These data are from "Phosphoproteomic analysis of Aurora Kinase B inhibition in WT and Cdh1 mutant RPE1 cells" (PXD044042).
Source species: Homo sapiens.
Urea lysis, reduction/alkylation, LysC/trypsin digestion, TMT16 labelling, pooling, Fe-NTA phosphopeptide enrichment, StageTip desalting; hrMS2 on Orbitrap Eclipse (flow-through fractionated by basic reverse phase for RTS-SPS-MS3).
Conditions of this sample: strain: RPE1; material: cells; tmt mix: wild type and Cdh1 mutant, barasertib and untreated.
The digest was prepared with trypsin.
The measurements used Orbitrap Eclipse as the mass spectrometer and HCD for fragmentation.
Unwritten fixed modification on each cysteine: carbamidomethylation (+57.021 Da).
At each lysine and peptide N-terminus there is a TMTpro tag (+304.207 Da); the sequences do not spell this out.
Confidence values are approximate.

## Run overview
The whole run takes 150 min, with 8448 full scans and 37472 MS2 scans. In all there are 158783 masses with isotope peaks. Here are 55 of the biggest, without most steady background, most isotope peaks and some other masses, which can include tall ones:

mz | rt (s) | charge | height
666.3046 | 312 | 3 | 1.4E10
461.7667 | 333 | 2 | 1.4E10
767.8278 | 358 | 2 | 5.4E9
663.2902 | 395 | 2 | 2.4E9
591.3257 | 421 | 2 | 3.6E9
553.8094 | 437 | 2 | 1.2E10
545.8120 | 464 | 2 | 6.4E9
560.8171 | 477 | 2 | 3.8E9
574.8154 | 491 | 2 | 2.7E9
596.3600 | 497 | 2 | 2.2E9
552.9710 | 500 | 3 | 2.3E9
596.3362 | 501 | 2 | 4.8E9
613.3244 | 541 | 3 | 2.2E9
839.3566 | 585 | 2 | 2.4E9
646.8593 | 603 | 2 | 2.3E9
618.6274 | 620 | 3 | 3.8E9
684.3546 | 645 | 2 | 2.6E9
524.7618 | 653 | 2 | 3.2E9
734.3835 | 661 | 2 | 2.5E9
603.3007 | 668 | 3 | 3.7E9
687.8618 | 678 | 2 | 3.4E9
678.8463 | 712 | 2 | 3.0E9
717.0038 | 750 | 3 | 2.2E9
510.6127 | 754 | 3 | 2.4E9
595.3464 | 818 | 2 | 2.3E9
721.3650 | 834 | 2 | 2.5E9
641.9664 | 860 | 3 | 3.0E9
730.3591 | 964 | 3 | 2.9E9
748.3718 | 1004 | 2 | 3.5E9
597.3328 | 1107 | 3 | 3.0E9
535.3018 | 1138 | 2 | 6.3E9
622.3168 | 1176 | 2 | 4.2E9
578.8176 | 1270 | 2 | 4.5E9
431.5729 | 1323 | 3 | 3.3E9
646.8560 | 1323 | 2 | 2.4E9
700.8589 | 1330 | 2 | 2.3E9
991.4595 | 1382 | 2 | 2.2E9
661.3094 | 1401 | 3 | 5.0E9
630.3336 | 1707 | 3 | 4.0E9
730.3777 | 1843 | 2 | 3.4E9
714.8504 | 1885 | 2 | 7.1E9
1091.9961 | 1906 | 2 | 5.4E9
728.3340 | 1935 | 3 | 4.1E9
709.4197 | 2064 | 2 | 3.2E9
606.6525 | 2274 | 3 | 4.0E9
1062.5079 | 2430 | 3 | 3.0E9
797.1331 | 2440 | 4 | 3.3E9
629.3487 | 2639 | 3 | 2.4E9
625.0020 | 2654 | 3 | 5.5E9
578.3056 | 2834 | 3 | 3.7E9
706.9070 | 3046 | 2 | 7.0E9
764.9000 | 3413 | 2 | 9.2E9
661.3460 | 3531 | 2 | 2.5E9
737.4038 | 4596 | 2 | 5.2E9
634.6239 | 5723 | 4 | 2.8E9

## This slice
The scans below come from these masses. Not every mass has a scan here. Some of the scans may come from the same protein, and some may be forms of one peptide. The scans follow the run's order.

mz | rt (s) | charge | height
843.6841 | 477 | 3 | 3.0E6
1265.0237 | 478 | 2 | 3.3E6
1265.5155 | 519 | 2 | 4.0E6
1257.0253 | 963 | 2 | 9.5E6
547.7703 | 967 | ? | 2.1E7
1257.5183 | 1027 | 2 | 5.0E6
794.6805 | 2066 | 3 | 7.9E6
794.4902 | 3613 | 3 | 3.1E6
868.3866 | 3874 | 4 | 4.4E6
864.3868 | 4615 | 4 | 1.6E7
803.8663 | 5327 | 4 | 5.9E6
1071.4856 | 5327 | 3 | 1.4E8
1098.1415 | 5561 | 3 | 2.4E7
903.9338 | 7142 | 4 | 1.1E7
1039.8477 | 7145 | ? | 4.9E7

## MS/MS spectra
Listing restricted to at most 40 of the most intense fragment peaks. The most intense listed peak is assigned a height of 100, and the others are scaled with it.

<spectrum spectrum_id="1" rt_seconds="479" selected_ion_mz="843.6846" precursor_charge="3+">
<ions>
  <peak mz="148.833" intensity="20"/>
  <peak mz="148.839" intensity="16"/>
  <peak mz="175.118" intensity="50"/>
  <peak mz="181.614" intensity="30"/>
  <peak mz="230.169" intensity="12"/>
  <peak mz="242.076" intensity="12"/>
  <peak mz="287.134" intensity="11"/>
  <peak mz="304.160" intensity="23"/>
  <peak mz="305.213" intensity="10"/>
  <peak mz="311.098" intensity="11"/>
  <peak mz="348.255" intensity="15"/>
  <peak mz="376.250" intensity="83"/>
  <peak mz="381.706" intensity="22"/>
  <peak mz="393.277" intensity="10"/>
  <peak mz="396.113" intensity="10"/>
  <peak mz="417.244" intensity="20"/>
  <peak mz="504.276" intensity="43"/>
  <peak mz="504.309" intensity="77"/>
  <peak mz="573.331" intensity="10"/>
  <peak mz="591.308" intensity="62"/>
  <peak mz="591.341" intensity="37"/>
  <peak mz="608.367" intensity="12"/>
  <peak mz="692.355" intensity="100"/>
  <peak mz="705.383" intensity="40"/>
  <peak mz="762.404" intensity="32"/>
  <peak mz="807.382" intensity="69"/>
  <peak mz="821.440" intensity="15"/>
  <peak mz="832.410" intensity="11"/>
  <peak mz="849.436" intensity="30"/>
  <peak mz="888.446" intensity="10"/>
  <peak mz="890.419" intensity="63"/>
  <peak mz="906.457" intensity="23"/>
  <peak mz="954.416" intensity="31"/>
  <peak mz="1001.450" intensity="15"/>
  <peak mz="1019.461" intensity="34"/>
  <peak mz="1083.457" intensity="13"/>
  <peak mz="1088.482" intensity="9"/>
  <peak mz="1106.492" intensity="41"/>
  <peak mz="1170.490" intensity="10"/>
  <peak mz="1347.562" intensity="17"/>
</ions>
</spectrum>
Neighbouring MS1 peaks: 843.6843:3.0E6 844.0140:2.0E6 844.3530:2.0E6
Annotation:
692.355 → y6+
376.250 → b1+
504.309 → b2+
807.382 → y7+
890.419 → y8-CH4SO+
591.308 → y5+
175.118 → y1+
504.276 → y4+
1106.492 → y10-CH4SO+
705.383 → b4+
591.341 → b3+
1019.461 → y9-CH4SO+
762.404 → b5+
954.416 → y8+
849.436 → b6+
304.160 → y2+
906.457 → b7+
417.244 → y3+
348.255 → a1+
821.440 → a6+
1083.457 → y9+
832.410 → b6-NH3+
287.134 → y2-NH3+
305.213 → tag ion
573.331 → b3-H2O+
1170.490 → y10+
888.446 → b7-H2O+
Suggested sequence: AQSNGSGNGS(ph)DSEM(ox)DTSSLER
Confidence: 0.85
Alternatives: AQSNGSGNGSDS(ph)EM(ox)DTSSLER (confidence 0.15)

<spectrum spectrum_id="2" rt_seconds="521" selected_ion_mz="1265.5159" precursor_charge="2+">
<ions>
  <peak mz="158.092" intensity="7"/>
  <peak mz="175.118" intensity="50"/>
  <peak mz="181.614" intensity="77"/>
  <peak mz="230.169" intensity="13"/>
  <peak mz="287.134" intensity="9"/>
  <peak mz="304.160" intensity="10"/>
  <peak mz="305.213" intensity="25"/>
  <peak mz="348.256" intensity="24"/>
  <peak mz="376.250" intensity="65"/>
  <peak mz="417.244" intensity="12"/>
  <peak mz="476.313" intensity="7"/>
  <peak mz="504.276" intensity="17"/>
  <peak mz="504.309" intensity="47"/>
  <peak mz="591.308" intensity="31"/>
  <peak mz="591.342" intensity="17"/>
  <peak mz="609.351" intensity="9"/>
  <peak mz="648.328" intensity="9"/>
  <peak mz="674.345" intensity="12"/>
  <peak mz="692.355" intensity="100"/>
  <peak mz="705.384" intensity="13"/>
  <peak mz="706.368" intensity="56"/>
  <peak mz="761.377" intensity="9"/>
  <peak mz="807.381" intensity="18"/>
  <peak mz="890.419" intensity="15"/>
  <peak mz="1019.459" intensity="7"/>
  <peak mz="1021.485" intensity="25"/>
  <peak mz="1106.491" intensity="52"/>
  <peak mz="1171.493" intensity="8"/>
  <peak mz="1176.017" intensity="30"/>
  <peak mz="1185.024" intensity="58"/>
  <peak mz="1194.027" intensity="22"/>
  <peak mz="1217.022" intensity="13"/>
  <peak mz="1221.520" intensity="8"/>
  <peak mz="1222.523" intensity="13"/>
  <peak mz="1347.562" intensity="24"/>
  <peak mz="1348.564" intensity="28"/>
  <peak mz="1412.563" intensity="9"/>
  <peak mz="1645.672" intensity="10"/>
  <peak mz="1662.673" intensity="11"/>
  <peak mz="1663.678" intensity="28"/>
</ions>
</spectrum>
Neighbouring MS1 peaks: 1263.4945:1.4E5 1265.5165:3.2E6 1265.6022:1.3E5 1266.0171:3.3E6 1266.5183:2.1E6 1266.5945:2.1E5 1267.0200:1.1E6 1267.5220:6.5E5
Compared with scan 1, the neutral mass is about 0.99 Da heavier. Recurring here: that scan's b3+, y1+, y2+, y3+, y4+, y5+, y6+ and y7+. Shifted by that mass: scan 1's b4+ to 706.368.
Annotation:
692.355 → y6+
376.250 → b1+
706.368 → b4+
1106.491 → y10-CH4SO+
175.118 → y1+
504.309 → b2+
591.308 → y5+
1021.485 → b8+
305.213 → tag ion
348.256 → a1+
807.381 → y7+
504.276 → y4+
591.342 → b3+
890.419 → b7-NH3+
674.345 → y6-H2O+
417.244 → y3+
304.160 → y2+
287.134 → y2-NH3+
1221.520 → y11-CH4SO+
1019.459 → y9-CH4SO+
158.092 → y1-NH3+
476.313 → a2+
Suggested sequence: AQSN(deam)GSGNGS(ph)DSEM(ox)DTSSLER
Confidence: 0.60
Alternatives: AQSNGSGN(deam)GS(ph)DSEM(ox)DTSSLER (confidence 0.30)

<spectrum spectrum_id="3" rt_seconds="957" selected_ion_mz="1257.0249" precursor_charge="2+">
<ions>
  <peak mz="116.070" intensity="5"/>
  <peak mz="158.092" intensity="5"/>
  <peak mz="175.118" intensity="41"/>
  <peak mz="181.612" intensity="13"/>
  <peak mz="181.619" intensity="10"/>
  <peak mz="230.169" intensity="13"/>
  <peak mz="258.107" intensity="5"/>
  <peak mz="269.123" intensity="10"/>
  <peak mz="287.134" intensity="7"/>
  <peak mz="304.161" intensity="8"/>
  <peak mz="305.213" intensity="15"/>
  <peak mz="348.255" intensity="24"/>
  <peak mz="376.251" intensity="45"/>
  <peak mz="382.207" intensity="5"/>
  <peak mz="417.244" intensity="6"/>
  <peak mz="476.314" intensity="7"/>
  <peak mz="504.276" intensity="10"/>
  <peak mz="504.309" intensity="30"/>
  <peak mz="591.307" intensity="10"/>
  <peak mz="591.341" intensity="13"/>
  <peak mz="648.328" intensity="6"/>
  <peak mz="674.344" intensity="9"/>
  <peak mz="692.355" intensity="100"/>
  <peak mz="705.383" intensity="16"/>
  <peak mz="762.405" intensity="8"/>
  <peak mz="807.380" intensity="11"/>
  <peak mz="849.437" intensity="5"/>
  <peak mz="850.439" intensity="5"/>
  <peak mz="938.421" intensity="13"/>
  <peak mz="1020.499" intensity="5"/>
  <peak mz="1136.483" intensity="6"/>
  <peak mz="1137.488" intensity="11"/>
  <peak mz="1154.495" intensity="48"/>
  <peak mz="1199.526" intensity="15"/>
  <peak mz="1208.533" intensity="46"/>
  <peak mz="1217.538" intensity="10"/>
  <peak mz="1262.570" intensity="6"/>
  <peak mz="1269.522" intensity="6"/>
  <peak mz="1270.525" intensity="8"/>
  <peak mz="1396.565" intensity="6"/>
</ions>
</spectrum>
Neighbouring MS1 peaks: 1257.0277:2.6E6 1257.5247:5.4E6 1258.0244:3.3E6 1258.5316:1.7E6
Compared with scan 1, this peptide measures about 16.00 Da lighter. Shared peaks include scan 1's b6+, y1+, y2+, y3+, y4+, y5+, y6+ and y7+. Shifted by that mass: scan 1's y8+ to 938.421, y10+ to 1154.495.
Annotation:
692.355 → y6+
1154.495 → y10+
376.251 → b1+
175.118 → y1+
504.309 → b2+
348.255 → a1+
705.383 → b4+
305.213 → tag ion
938.421 → y8+
591.341 → b3+
807.380 → y7+
504.276 → y4+
591.307 → y5+
674.344 → y6-H2O+
1270.525 → y11+ isotope
304.161 → y2+
762.405 → b5+
476.314 → a2+
287.134 → y2-NH3+
1269.522 → y11+
417.244 → y3+
1136.483 → y10-H2O+
1020.499 → b8+
158.092 → y1-NH3+
850.439 → b6+ isotope
849.437 → b6+
Suggested sequence: AQSNGSGNGS(ph)DSEMDTSSLER
Confidence: 0.98
Alternatives: n/a

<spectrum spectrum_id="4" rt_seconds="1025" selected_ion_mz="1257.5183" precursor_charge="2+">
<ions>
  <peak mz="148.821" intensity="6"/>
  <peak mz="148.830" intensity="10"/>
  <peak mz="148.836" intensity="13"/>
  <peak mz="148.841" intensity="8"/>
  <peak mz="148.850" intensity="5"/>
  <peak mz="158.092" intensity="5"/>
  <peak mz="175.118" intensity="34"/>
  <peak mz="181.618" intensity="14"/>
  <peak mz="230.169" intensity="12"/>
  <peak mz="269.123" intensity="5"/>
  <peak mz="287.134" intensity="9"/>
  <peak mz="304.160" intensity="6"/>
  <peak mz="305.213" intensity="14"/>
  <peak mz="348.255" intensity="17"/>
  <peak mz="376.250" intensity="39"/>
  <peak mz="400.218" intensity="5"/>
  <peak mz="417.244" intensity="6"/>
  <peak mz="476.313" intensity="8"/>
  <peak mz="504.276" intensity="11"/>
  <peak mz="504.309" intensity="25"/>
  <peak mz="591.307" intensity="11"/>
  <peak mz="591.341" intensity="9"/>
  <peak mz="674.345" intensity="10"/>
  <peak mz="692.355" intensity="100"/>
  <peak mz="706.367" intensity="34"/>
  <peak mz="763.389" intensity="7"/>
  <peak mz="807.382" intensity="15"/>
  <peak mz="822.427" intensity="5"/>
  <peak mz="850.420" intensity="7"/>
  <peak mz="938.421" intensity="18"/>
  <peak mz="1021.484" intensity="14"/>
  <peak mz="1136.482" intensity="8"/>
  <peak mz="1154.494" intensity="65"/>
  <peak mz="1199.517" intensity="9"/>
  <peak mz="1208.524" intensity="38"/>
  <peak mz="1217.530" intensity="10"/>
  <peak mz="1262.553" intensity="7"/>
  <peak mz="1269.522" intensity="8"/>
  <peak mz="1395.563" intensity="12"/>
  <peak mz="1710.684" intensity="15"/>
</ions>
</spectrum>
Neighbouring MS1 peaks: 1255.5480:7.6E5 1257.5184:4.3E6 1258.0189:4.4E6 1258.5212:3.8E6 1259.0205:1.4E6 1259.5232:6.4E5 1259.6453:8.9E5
Relative to scan 3, this peptide measures about 0.99 Da heavier. Shared peaks include scan 3's y3+, y4+, y5+, y6+, y7+, y8+, y10+ and y11+. Moved by the same mass: scan 3's b4+ to 706.367, b5+ to 763.389.
Annotation:
692.355 → y6+
1154.494 → y10+
376.250 → b1+
1208.524 → p-H3PO4++
706.367 → b4+
175.118 → y1+
504.309 → b2+
938.421 → y8+
348.255 → a1+
1710.684 → y17-H3PO4+
807.382 → y7+
305.213 → tag ion
1395.563 → y13-H2O+
504.276 → y4+
591.307 → y5+
674.345 → y6-H2O+
591.341 → b3+
287.134 → y2-NH3+
1269.522 → y11+
1136.482 → y10-H2O+
476.313 → a2+
763.389 → b5+
1262.553 → b11-H3PO4+
417.244 → y3+
304.160 → y2+
158.092 → y1-NH3+
400.218 → y3-NH3+
Suggested sequence: AQSN(deam)GS(ph)GNGSDSEMDTSSLER
Confidence: 0.90
Alternatives: n/a

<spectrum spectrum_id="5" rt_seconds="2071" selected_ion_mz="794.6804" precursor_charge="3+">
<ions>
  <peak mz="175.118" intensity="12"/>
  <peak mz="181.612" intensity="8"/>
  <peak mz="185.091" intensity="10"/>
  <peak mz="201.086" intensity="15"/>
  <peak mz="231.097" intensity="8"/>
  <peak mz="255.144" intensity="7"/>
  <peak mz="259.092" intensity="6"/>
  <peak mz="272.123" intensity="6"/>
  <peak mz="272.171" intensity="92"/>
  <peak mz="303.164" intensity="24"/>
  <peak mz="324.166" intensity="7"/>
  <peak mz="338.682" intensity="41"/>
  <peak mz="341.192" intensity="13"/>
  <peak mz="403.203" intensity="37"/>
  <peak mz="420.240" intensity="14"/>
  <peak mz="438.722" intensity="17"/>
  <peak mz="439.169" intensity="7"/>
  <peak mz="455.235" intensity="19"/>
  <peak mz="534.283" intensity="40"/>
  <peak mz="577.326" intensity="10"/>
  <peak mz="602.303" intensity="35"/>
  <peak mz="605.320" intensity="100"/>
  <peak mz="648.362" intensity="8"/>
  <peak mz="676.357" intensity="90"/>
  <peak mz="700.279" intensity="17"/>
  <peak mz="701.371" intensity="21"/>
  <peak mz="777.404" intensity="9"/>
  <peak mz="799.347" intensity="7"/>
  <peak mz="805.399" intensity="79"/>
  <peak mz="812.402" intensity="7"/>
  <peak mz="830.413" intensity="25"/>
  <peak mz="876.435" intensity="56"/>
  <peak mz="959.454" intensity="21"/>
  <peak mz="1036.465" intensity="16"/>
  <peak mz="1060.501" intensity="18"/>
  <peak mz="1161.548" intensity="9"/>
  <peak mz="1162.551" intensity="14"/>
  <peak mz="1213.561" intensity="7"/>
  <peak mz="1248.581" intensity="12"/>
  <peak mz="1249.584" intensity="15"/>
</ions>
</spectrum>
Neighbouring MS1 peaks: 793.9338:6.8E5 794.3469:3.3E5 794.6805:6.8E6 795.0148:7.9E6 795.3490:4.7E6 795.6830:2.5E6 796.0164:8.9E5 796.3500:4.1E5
Annotation:
605.320 → b3+
272.171 → y2+
676.357 → b4+
805.399 → b5+
876.435 → b6+
534.283 → b2+
602.303 → y5-H3PO4+
830.413 → y7-H3PO4+
701.371 → y6-H3PO4+
959.454 → y8-H3PO4+
455.235 → y4-H3PO4+
1060.501 → y9-H3PO4+
700.279 → y5+
1036.465 → b7+
1249.584 → y11-H3PO4+ isotope
201.086 → internal AE
420.240 → b1+
341.192 → y3-H3PO4+
1248.581 → y11-H3PO4+
175.118 → y1+
577.326 → a3+
1161.548 → y10-H3PO4+
777.404 → a5+
231.097 → internal TE
648.362 → a4+
255.144 → y2-NH3+
439.169 → y3+
799.347 → y6+
272.123 → internal AAE
259.092 → internal EE
Suggested sequence: DNAAEACSTTEEVFNS(ph)PR
Confidence: 0.99
Alternatives: n/a

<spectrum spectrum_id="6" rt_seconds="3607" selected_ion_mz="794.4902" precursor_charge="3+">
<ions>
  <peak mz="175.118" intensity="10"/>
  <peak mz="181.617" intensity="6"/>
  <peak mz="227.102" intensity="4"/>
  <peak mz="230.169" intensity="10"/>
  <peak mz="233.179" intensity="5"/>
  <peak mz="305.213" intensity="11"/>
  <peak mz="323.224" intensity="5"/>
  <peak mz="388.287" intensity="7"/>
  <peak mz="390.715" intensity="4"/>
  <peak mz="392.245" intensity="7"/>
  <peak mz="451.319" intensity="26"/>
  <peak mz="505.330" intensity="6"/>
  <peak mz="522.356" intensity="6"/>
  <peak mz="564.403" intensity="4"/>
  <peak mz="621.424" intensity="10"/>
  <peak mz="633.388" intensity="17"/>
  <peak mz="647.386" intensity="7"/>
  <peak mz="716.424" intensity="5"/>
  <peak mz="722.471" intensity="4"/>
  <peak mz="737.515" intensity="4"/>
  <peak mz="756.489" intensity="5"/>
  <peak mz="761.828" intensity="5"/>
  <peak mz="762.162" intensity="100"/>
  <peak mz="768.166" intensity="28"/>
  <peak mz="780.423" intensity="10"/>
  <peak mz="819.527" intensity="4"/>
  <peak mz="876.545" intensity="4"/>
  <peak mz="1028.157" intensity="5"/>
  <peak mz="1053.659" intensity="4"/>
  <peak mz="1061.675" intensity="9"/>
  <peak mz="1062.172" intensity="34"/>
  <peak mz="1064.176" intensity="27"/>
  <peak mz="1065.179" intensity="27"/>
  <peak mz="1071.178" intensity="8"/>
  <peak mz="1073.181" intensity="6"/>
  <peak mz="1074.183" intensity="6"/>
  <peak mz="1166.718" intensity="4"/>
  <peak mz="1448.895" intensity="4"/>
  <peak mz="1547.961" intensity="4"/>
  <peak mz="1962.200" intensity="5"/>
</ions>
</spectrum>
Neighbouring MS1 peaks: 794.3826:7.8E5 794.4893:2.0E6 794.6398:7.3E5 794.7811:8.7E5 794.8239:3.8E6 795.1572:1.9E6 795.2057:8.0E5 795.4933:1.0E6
Annotation:
305.213 → tag ion
175.118 → y1+
647.386 → y5+
761.828 → p-H3PO4+++
737.515 → b1+
1166.718 → y7+
Suggested sequence: KVS(ph)IVSKPVLYR
Confidence: 0.85
Alternatives: anything else (confidence 0.15)

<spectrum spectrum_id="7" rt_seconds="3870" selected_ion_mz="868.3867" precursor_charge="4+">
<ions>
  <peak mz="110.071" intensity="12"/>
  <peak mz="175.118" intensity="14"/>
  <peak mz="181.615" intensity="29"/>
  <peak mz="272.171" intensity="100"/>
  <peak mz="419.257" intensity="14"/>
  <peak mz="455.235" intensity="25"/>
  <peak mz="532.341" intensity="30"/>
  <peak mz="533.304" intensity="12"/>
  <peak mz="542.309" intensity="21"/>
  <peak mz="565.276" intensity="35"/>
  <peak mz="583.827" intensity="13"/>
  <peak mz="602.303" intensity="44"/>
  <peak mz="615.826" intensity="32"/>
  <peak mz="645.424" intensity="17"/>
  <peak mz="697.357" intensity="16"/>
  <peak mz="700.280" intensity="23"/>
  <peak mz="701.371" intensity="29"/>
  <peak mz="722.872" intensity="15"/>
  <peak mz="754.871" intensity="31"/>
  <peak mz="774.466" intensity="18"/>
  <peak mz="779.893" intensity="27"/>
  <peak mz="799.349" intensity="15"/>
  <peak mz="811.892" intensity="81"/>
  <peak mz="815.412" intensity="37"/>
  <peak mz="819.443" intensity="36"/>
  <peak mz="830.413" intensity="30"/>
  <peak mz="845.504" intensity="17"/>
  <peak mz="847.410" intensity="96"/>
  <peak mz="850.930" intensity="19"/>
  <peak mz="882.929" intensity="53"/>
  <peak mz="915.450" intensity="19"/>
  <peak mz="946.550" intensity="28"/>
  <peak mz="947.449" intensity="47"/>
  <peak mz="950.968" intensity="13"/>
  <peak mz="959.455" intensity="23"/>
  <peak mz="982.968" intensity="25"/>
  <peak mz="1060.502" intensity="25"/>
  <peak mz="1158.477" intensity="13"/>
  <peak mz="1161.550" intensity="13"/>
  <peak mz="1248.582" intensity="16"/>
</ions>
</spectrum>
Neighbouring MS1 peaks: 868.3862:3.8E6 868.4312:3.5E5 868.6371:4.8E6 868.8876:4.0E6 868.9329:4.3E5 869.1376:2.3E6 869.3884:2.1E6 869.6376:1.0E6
Against scan 5, the neutral mass is about 1088.50 Da heavier. Recurring here: scan 5's y1+, y2+, y5+ and y6+.
Annotation:
272.171 → y2+
847.410 → b12++
811.892 → b11++
882.929 → b13++
947.449 → b14++
602.303 → y5-H3PO4+
615.826 → b8++
754.871 → b10++
532.341 → b2+
830.413 → y7-H3PO4+
701.371 → y6-H3PO4+
946.550 → b6+
1060.502 → y9-H3PO4+
455.235 → y4-H3PO4+
982.968 → b15++
700.280 → y5+
959.455 → y8-H3PO4+
542.309 → b7++
774.466 → b4+
645.424 → b3+
845.504 → b5+
1248.582 → y11-H3PO4+
697.357 → b9++
799.349 → y6+
419.257 → b1+
175.118 → y1+
1161.550 → y10-H3PO4+
1158.477 → y9+
110.071 → immonium H
533.304 → b7-H2O++
Suggested sequence: NIIEATHM(ox)YDNAAEACSTTEEVFNS(ph)PR
Confidence: 0.99
Alternatives: n/a

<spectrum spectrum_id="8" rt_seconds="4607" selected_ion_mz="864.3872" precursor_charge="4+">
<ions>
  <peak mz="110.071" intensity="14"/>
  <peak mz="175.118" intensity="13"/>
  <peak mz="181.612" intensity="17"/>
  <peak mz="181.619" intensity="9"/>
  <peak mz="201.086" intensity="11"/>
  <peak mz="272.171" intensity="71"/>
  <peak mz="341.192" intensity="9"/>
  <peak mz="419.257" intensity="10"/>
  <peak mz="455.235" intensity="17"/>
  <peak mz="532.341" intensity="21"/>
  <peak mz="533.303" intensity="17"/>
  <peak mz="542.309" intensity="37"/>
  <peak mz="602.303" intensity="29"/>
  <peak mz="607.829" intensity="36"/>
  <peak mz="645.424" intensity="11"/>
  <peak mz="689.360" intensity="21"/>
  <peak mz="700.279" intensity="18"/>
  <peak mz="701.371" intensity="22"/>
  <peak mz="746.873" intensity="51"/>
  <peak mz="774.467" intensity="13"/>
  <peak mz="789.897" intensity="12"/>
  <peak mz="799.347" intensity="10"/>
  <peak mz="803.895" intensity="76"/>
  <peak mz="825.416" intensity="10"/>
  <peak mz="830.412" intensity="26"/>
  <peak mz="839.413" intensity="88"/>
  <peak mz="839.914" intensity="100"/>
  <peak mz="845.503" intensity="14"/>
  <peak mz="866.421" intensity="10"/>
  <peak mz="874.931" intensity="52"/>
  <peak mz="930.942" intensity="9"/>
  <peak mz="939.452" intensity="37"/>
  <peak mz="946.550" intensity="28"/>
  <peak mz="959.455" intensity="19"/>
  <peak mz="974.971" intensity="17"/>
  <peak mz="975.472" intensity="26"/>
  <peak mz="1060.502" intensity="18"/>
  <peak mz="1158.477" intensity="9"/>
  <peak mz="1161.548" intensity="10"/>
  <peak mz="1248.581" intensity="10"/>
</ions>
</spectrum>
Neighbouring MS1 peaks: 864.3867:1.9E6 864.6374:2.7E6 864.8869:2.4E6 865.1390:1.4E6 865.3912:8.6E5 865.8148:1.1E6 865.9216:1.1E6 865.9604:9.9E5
Against scan 7, the neutral mass is about 16.00 Da lighter. Shared peaks include that scan's b5+, b6+, b7++, y1+, y2+, y5+, y6+ and y9+. Shifted by that mass, divided by the ion's charge: scan 7's b8++ to 607.829, b9++ to 689.360, b10++ to 746.873, b11++ to 803.895, b12++ to 839.413.
Annotation:
839.914 → b12++ isotope
839.413 → b12++
803.895 → b11++
272.171 → y2+
874.931 → b13++
746.873 → b10++
939.452 → b14++
542.309 → b7++
607.829 → b8++
602.303 → y5-H3PO4+
946.550 → b6+
975.472 → b15++ isotope
830.412 → y7-H3PO4+
701.371 → y6-H3PO4+
532.341 → b2+
689.360 → b9++
959.455 → y8-H3PO4+
1060.502 → y9-H3PO4+
700.279 → y5+
533.303 → b7-H2O++
974.971 → b15++
455.235 → y4-H3PO4+
110.071 → immonium H
845.503 → b5+
774.467 → b4+
175.118 → y1+
201.086 → internal EA
645.424 → b3+
1161.548 → y10-H3PO4+
1248.581 → y11-H3PO4+
419.257 → b1+
799.347 → y6+
866.421 → b13-NH3++
341.192 → y3-H3PO4+
1158.477 → y9+
930.942 → b14-NH3++
Suggested sequence: NIIEATHMYDNAAEACSTTEEVFNS(ph)PR
Confidence: 0.99
Alternatives: n/a

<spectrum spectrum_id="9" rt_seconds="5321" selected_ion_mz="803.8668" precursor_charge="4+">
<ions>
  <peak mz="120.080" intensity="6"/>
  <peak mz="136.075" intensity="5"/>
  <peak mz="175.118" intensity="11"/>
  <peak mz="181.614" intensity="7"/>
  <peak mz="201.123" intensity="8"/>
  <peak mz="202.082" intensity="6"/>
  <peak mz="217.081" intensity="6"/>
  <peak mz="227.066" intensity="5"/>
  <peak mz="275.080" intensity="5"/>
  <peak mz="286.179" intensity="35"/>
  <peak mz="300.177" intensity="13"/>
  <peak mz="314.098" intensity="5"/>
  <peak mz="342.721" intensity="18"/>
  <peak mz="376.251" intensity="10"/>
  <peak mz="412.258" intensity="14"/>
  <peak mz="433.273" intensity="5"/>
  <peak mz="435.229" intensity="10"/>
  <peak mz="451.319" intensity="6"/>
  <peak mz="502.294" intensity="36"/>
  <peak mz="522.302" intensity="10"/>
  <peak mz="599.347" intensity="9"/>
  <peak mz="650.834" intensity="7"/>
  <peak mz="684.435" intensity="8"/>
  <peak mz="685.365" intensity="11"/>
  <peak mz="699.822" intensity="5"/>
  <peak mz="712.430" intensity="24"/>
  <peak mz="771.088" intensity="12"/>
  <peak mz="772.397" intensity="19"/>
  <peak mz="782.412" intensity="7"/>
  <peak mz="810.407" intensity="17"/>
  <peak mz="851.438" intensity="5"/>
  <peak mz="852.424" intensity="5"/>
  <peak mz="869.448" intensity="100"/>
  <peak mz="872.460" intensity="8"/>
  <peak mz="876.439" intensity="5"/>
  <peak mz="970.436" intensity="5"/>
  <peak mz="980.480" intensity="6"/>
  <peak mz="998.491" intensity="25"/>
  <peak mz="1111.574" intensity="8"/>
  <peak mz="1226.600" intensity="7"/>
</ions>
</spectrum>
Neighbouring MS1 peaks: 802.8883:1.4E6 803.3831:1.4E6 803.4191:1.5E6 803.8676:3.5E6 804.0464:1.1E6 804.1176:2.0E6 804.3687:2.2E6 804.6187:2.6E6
Annotation:
869.448 → y7+
502.294 → b3-H3PO4+
998.491 → y8+
712.430 → b5-H3PO4+
772.397 → y6+
810.407 → b5+
685.365 → y5+
175.118 → y1+
376.251 → b1+
522.302 → y4+
435.229 → y7++
599.347 → b4-H3PO4+
1111.574 → y9+
201.123 → internal SL
872.460 → b6-H3PO4+
1226.600 → y10+
782.412 → a5+
202.082 → internal NS
217.081 → internal SE
120.080 → immonium F
980.480 → y8-H2O+
275.080 → internal CN
433.273 → b2+
136.075 → immonium Y
970.436 → b6+
851.438 → y7-H2O+
852.424 → y7-NH3+
Suggested sequence: AGS(ph)PLCNSNLQDSEEDIEPSYSLFR
Confidence: 0.99
Alternatives: n/a

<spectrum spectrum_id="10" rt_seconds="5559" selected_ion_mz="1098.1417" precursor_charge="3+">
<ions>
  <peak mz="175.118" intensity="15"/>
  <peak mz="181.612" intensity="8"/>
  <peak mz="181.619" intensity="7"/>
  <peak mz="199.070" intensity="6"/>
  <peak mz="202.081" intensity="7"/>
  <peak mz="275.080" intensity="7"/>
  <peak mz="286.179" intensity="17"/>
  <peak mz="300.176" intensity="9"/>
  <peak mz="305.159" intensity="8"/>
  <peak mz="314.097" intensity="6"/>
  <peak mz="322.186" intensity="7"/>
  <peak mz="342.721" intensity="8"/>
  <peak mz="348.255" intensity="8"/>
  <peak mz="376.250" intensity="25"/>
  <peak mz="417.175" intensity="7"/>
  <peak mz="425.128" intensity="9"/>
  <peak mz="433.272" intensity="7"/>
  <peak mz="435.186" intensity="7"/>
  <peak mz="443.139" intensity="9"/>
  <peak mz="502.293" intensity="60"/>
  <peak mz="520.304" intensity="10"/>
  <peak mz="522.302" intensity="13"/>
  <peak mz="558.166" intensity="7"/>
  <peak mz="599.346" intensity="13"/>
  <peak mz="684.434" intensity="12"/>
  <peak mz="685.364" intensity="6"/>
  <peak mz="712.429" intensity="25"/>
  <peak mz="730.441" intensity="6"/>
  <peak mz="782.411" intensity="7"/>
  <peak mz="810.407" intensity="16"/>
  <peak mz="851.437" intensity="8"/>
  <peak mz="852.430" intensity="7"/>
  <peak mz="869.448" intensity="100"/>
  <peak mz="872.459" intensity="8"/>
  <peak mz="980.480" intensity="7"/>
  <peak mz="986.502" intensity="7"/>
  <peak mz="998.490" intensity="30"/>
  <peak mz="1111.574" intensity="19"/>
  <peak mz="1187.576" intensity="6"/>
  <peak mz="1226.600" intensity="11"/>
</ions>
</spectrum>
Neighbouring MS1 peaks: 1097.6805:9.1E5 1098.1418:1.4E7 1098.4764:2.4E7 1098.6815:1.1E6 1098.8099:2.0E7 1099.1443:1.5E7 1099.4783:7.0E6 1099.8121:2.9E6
Against scan 9, this peptide measures about 79.97 Da heavier. Shared peaks include that scan's b5+, y1+, y4+, y5+, y7+, y8+, y9+ and y10+.
Annotation:
869.448 → y7+
502.293 → b3-H3PO4+
998.490 → y8+
376.250 → b1+
712.429 → b5-H3PO4+
1111.574 → y9+
810.407 → b5+
175.118 → y1+
522.302 → y4+
599.346 → b4-H3PO4+
1226.600 → y10+
305.159 → y2-NH3+
348.255 → a1+
851.437 → y7-H2O+
872.459 → b6-H3PO4+
782.411 → a5+
986.502 → b7-H3PO4+
433.272 → b2+
275.080 → internal CN
980.480 → y8-H2O+
322.186 → y2+
202.081 → internal NS
852.430 → y7-NH3+
435.186 → internal PSYS
1187.576 → b9-H3PO4+
685.364 → y5+
Suggested sequence: AGS(ph)PLCNSNLQDS(ph)EEDIEPSYSLFR
Confidence: 0.90
Alternatives: AGS(ph)PLCNS(ph)NLQDSEEDIEPSYSLFR (confidence 0.05)

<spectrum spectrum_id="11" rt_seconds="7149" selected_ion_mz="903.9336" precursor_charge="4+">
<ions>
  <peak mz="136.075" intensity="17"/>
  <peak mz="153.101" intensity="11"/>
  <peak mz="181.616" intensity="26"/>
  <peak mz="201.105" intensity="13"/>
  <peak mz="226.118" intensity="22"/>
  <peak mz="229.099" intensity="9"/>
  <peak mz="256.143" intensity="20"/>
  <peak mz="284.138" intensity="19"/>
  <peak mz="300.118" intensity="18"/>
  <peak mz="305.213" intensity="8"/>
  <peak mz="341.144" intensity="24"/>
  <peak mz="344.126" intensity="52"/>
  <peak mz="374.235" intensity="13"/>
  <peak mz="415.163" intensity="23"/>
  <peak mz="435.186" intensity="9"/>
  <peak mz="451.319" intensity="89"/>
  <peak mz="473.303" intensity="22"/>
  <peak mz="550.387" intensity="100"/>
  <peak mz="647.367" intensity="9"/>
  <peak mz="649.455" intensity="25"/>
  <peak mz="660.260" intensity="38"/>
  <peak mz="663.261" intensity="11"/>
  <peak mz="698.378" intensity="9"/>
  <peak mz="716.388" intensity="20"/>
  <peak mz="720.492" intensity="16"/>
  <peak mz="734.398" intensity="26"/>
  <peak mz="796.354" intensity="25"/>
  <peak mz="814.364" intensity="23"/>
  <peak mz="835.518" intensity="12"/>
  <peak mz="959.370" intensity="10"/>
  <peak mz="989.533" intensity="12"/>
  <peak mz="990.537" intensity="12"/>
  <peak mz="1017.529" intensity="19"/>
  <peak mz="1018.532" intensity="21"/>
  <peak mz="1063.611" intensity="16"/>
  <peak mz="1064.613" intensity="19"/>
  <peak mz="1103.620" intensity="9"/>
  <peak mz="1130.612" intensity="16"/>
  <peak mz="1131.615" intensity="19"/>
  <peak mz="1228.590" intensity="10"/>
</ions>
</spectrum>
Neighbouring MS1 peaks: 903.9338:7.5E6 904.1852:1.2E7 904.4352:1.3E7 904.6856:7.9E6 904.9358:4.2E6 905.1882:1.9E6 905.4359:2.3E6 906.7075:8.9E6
Annotation:
550.387 → y2+
451.319 → y1+
344.126 → internal PMD
660.260 → internal PQDGFD
734.398 → b5-H3PO4+
649.455 → y3+
341.144 → internal PQD
814.364 → b5-H2O+
415.163 → internal PMDA
226.118 → internal PQ
473.303 → b2-H3PO4+
1018.532 → b7-H3PO4+ isotope
256.143 → internal PW-CO
284.138 → internal PW
1131.615 → b8-H3PO4+ isotope
1064.613 → y7+ isotope
1017.529 → b7-H3PO4+
300.118 → internal DPS
136.075 → immonium Y
1063.611 → y7+
1130.612 → b8-H3PO4+
720.492 → y4+
201.105 → internal PM-CO
835.518 → y5+
663.261 → internal PSDYAE
1228.590 → b8+
229.099 → internal PM
647.367 → b4-H3PO4+
305.213 → tag ion
Suggested sequence: S(ph)VSSSPWLPQDGFDPSDYAEPMDAVVK
Confidence: 0.80
Alternatives: SVS(ph)SSPWLPQDGFDPSDYAEPMDAVVK (confidence 0.05); anything else (confidence 0.15)

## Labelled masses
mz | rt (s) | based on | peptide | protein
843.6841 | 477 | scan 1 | AQSNGSGNGS(ph)DSEM(ox)DTSSLER (site uncertain) | ARHGAP35
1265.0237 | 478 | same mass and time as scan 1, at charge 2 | AQSNGSGNGS(ph)DSEM(ox)DTSSLER (site uncertain) | ARHGAP35
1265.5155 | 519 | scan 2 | AQSN(deam)GSGNGS(ph)DSEM(ox)DTSSLER (uncertain) | ARHGAP35
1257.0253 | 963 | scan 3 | AQSNGSGNGS(ph)DSEMDTSSLER | ARHGAP35
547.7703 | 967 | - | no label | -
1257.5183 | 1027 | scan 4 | AQSN(deam)GS(ph)GNGSDSEMDTSSLER | ARHGAP35
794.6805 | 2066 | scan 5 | DNAAEACSTTEEVFNS(ph)PR | ARHGAP35
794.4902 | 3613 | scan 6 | KVS(ph)IVSKPVLYR | ARHGAP35
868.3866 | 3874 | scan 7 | NIIEATHM(ox)YDNAAEACSTTEEVFNS(ph)PR | ARHGAP35
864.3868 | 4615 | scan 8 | NIIEATHMYDNAAEACSTTEEVFNS(ph)PR | ARHGAP35
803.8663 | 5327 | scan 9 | AGS(ph)PLCNSNLQDSEEDIEPSYSLFR | ARHGAP35
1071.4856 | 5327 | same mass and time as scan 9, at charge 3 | AGS(ph)PLCNSNLQDSEEDIEPSYSLFR | ARHGAP35
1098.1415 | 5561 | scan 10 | AGS(ph)PLCNSNLQDS(ph)EEDIEPSYSLFR (site uncertain) | ARHGAP35
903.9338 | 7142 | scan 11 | S(ph)VSSSPWLPQDGFDPSDYAEPMDAVVK (site uncertain) | ARHGAP35
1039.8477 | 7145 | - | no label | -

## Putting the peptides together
- Scans 1, 2, 3, 4, 5, 6, 7, 8, 9, 10 and 11: 6 peptides of Rho GTPase-activating protein 35 (ARHGAP35, Q9NRY4). These scans cover residues 946-997, 1070-1096, 1125-1145 and 1148-1159 of its 1499 residues.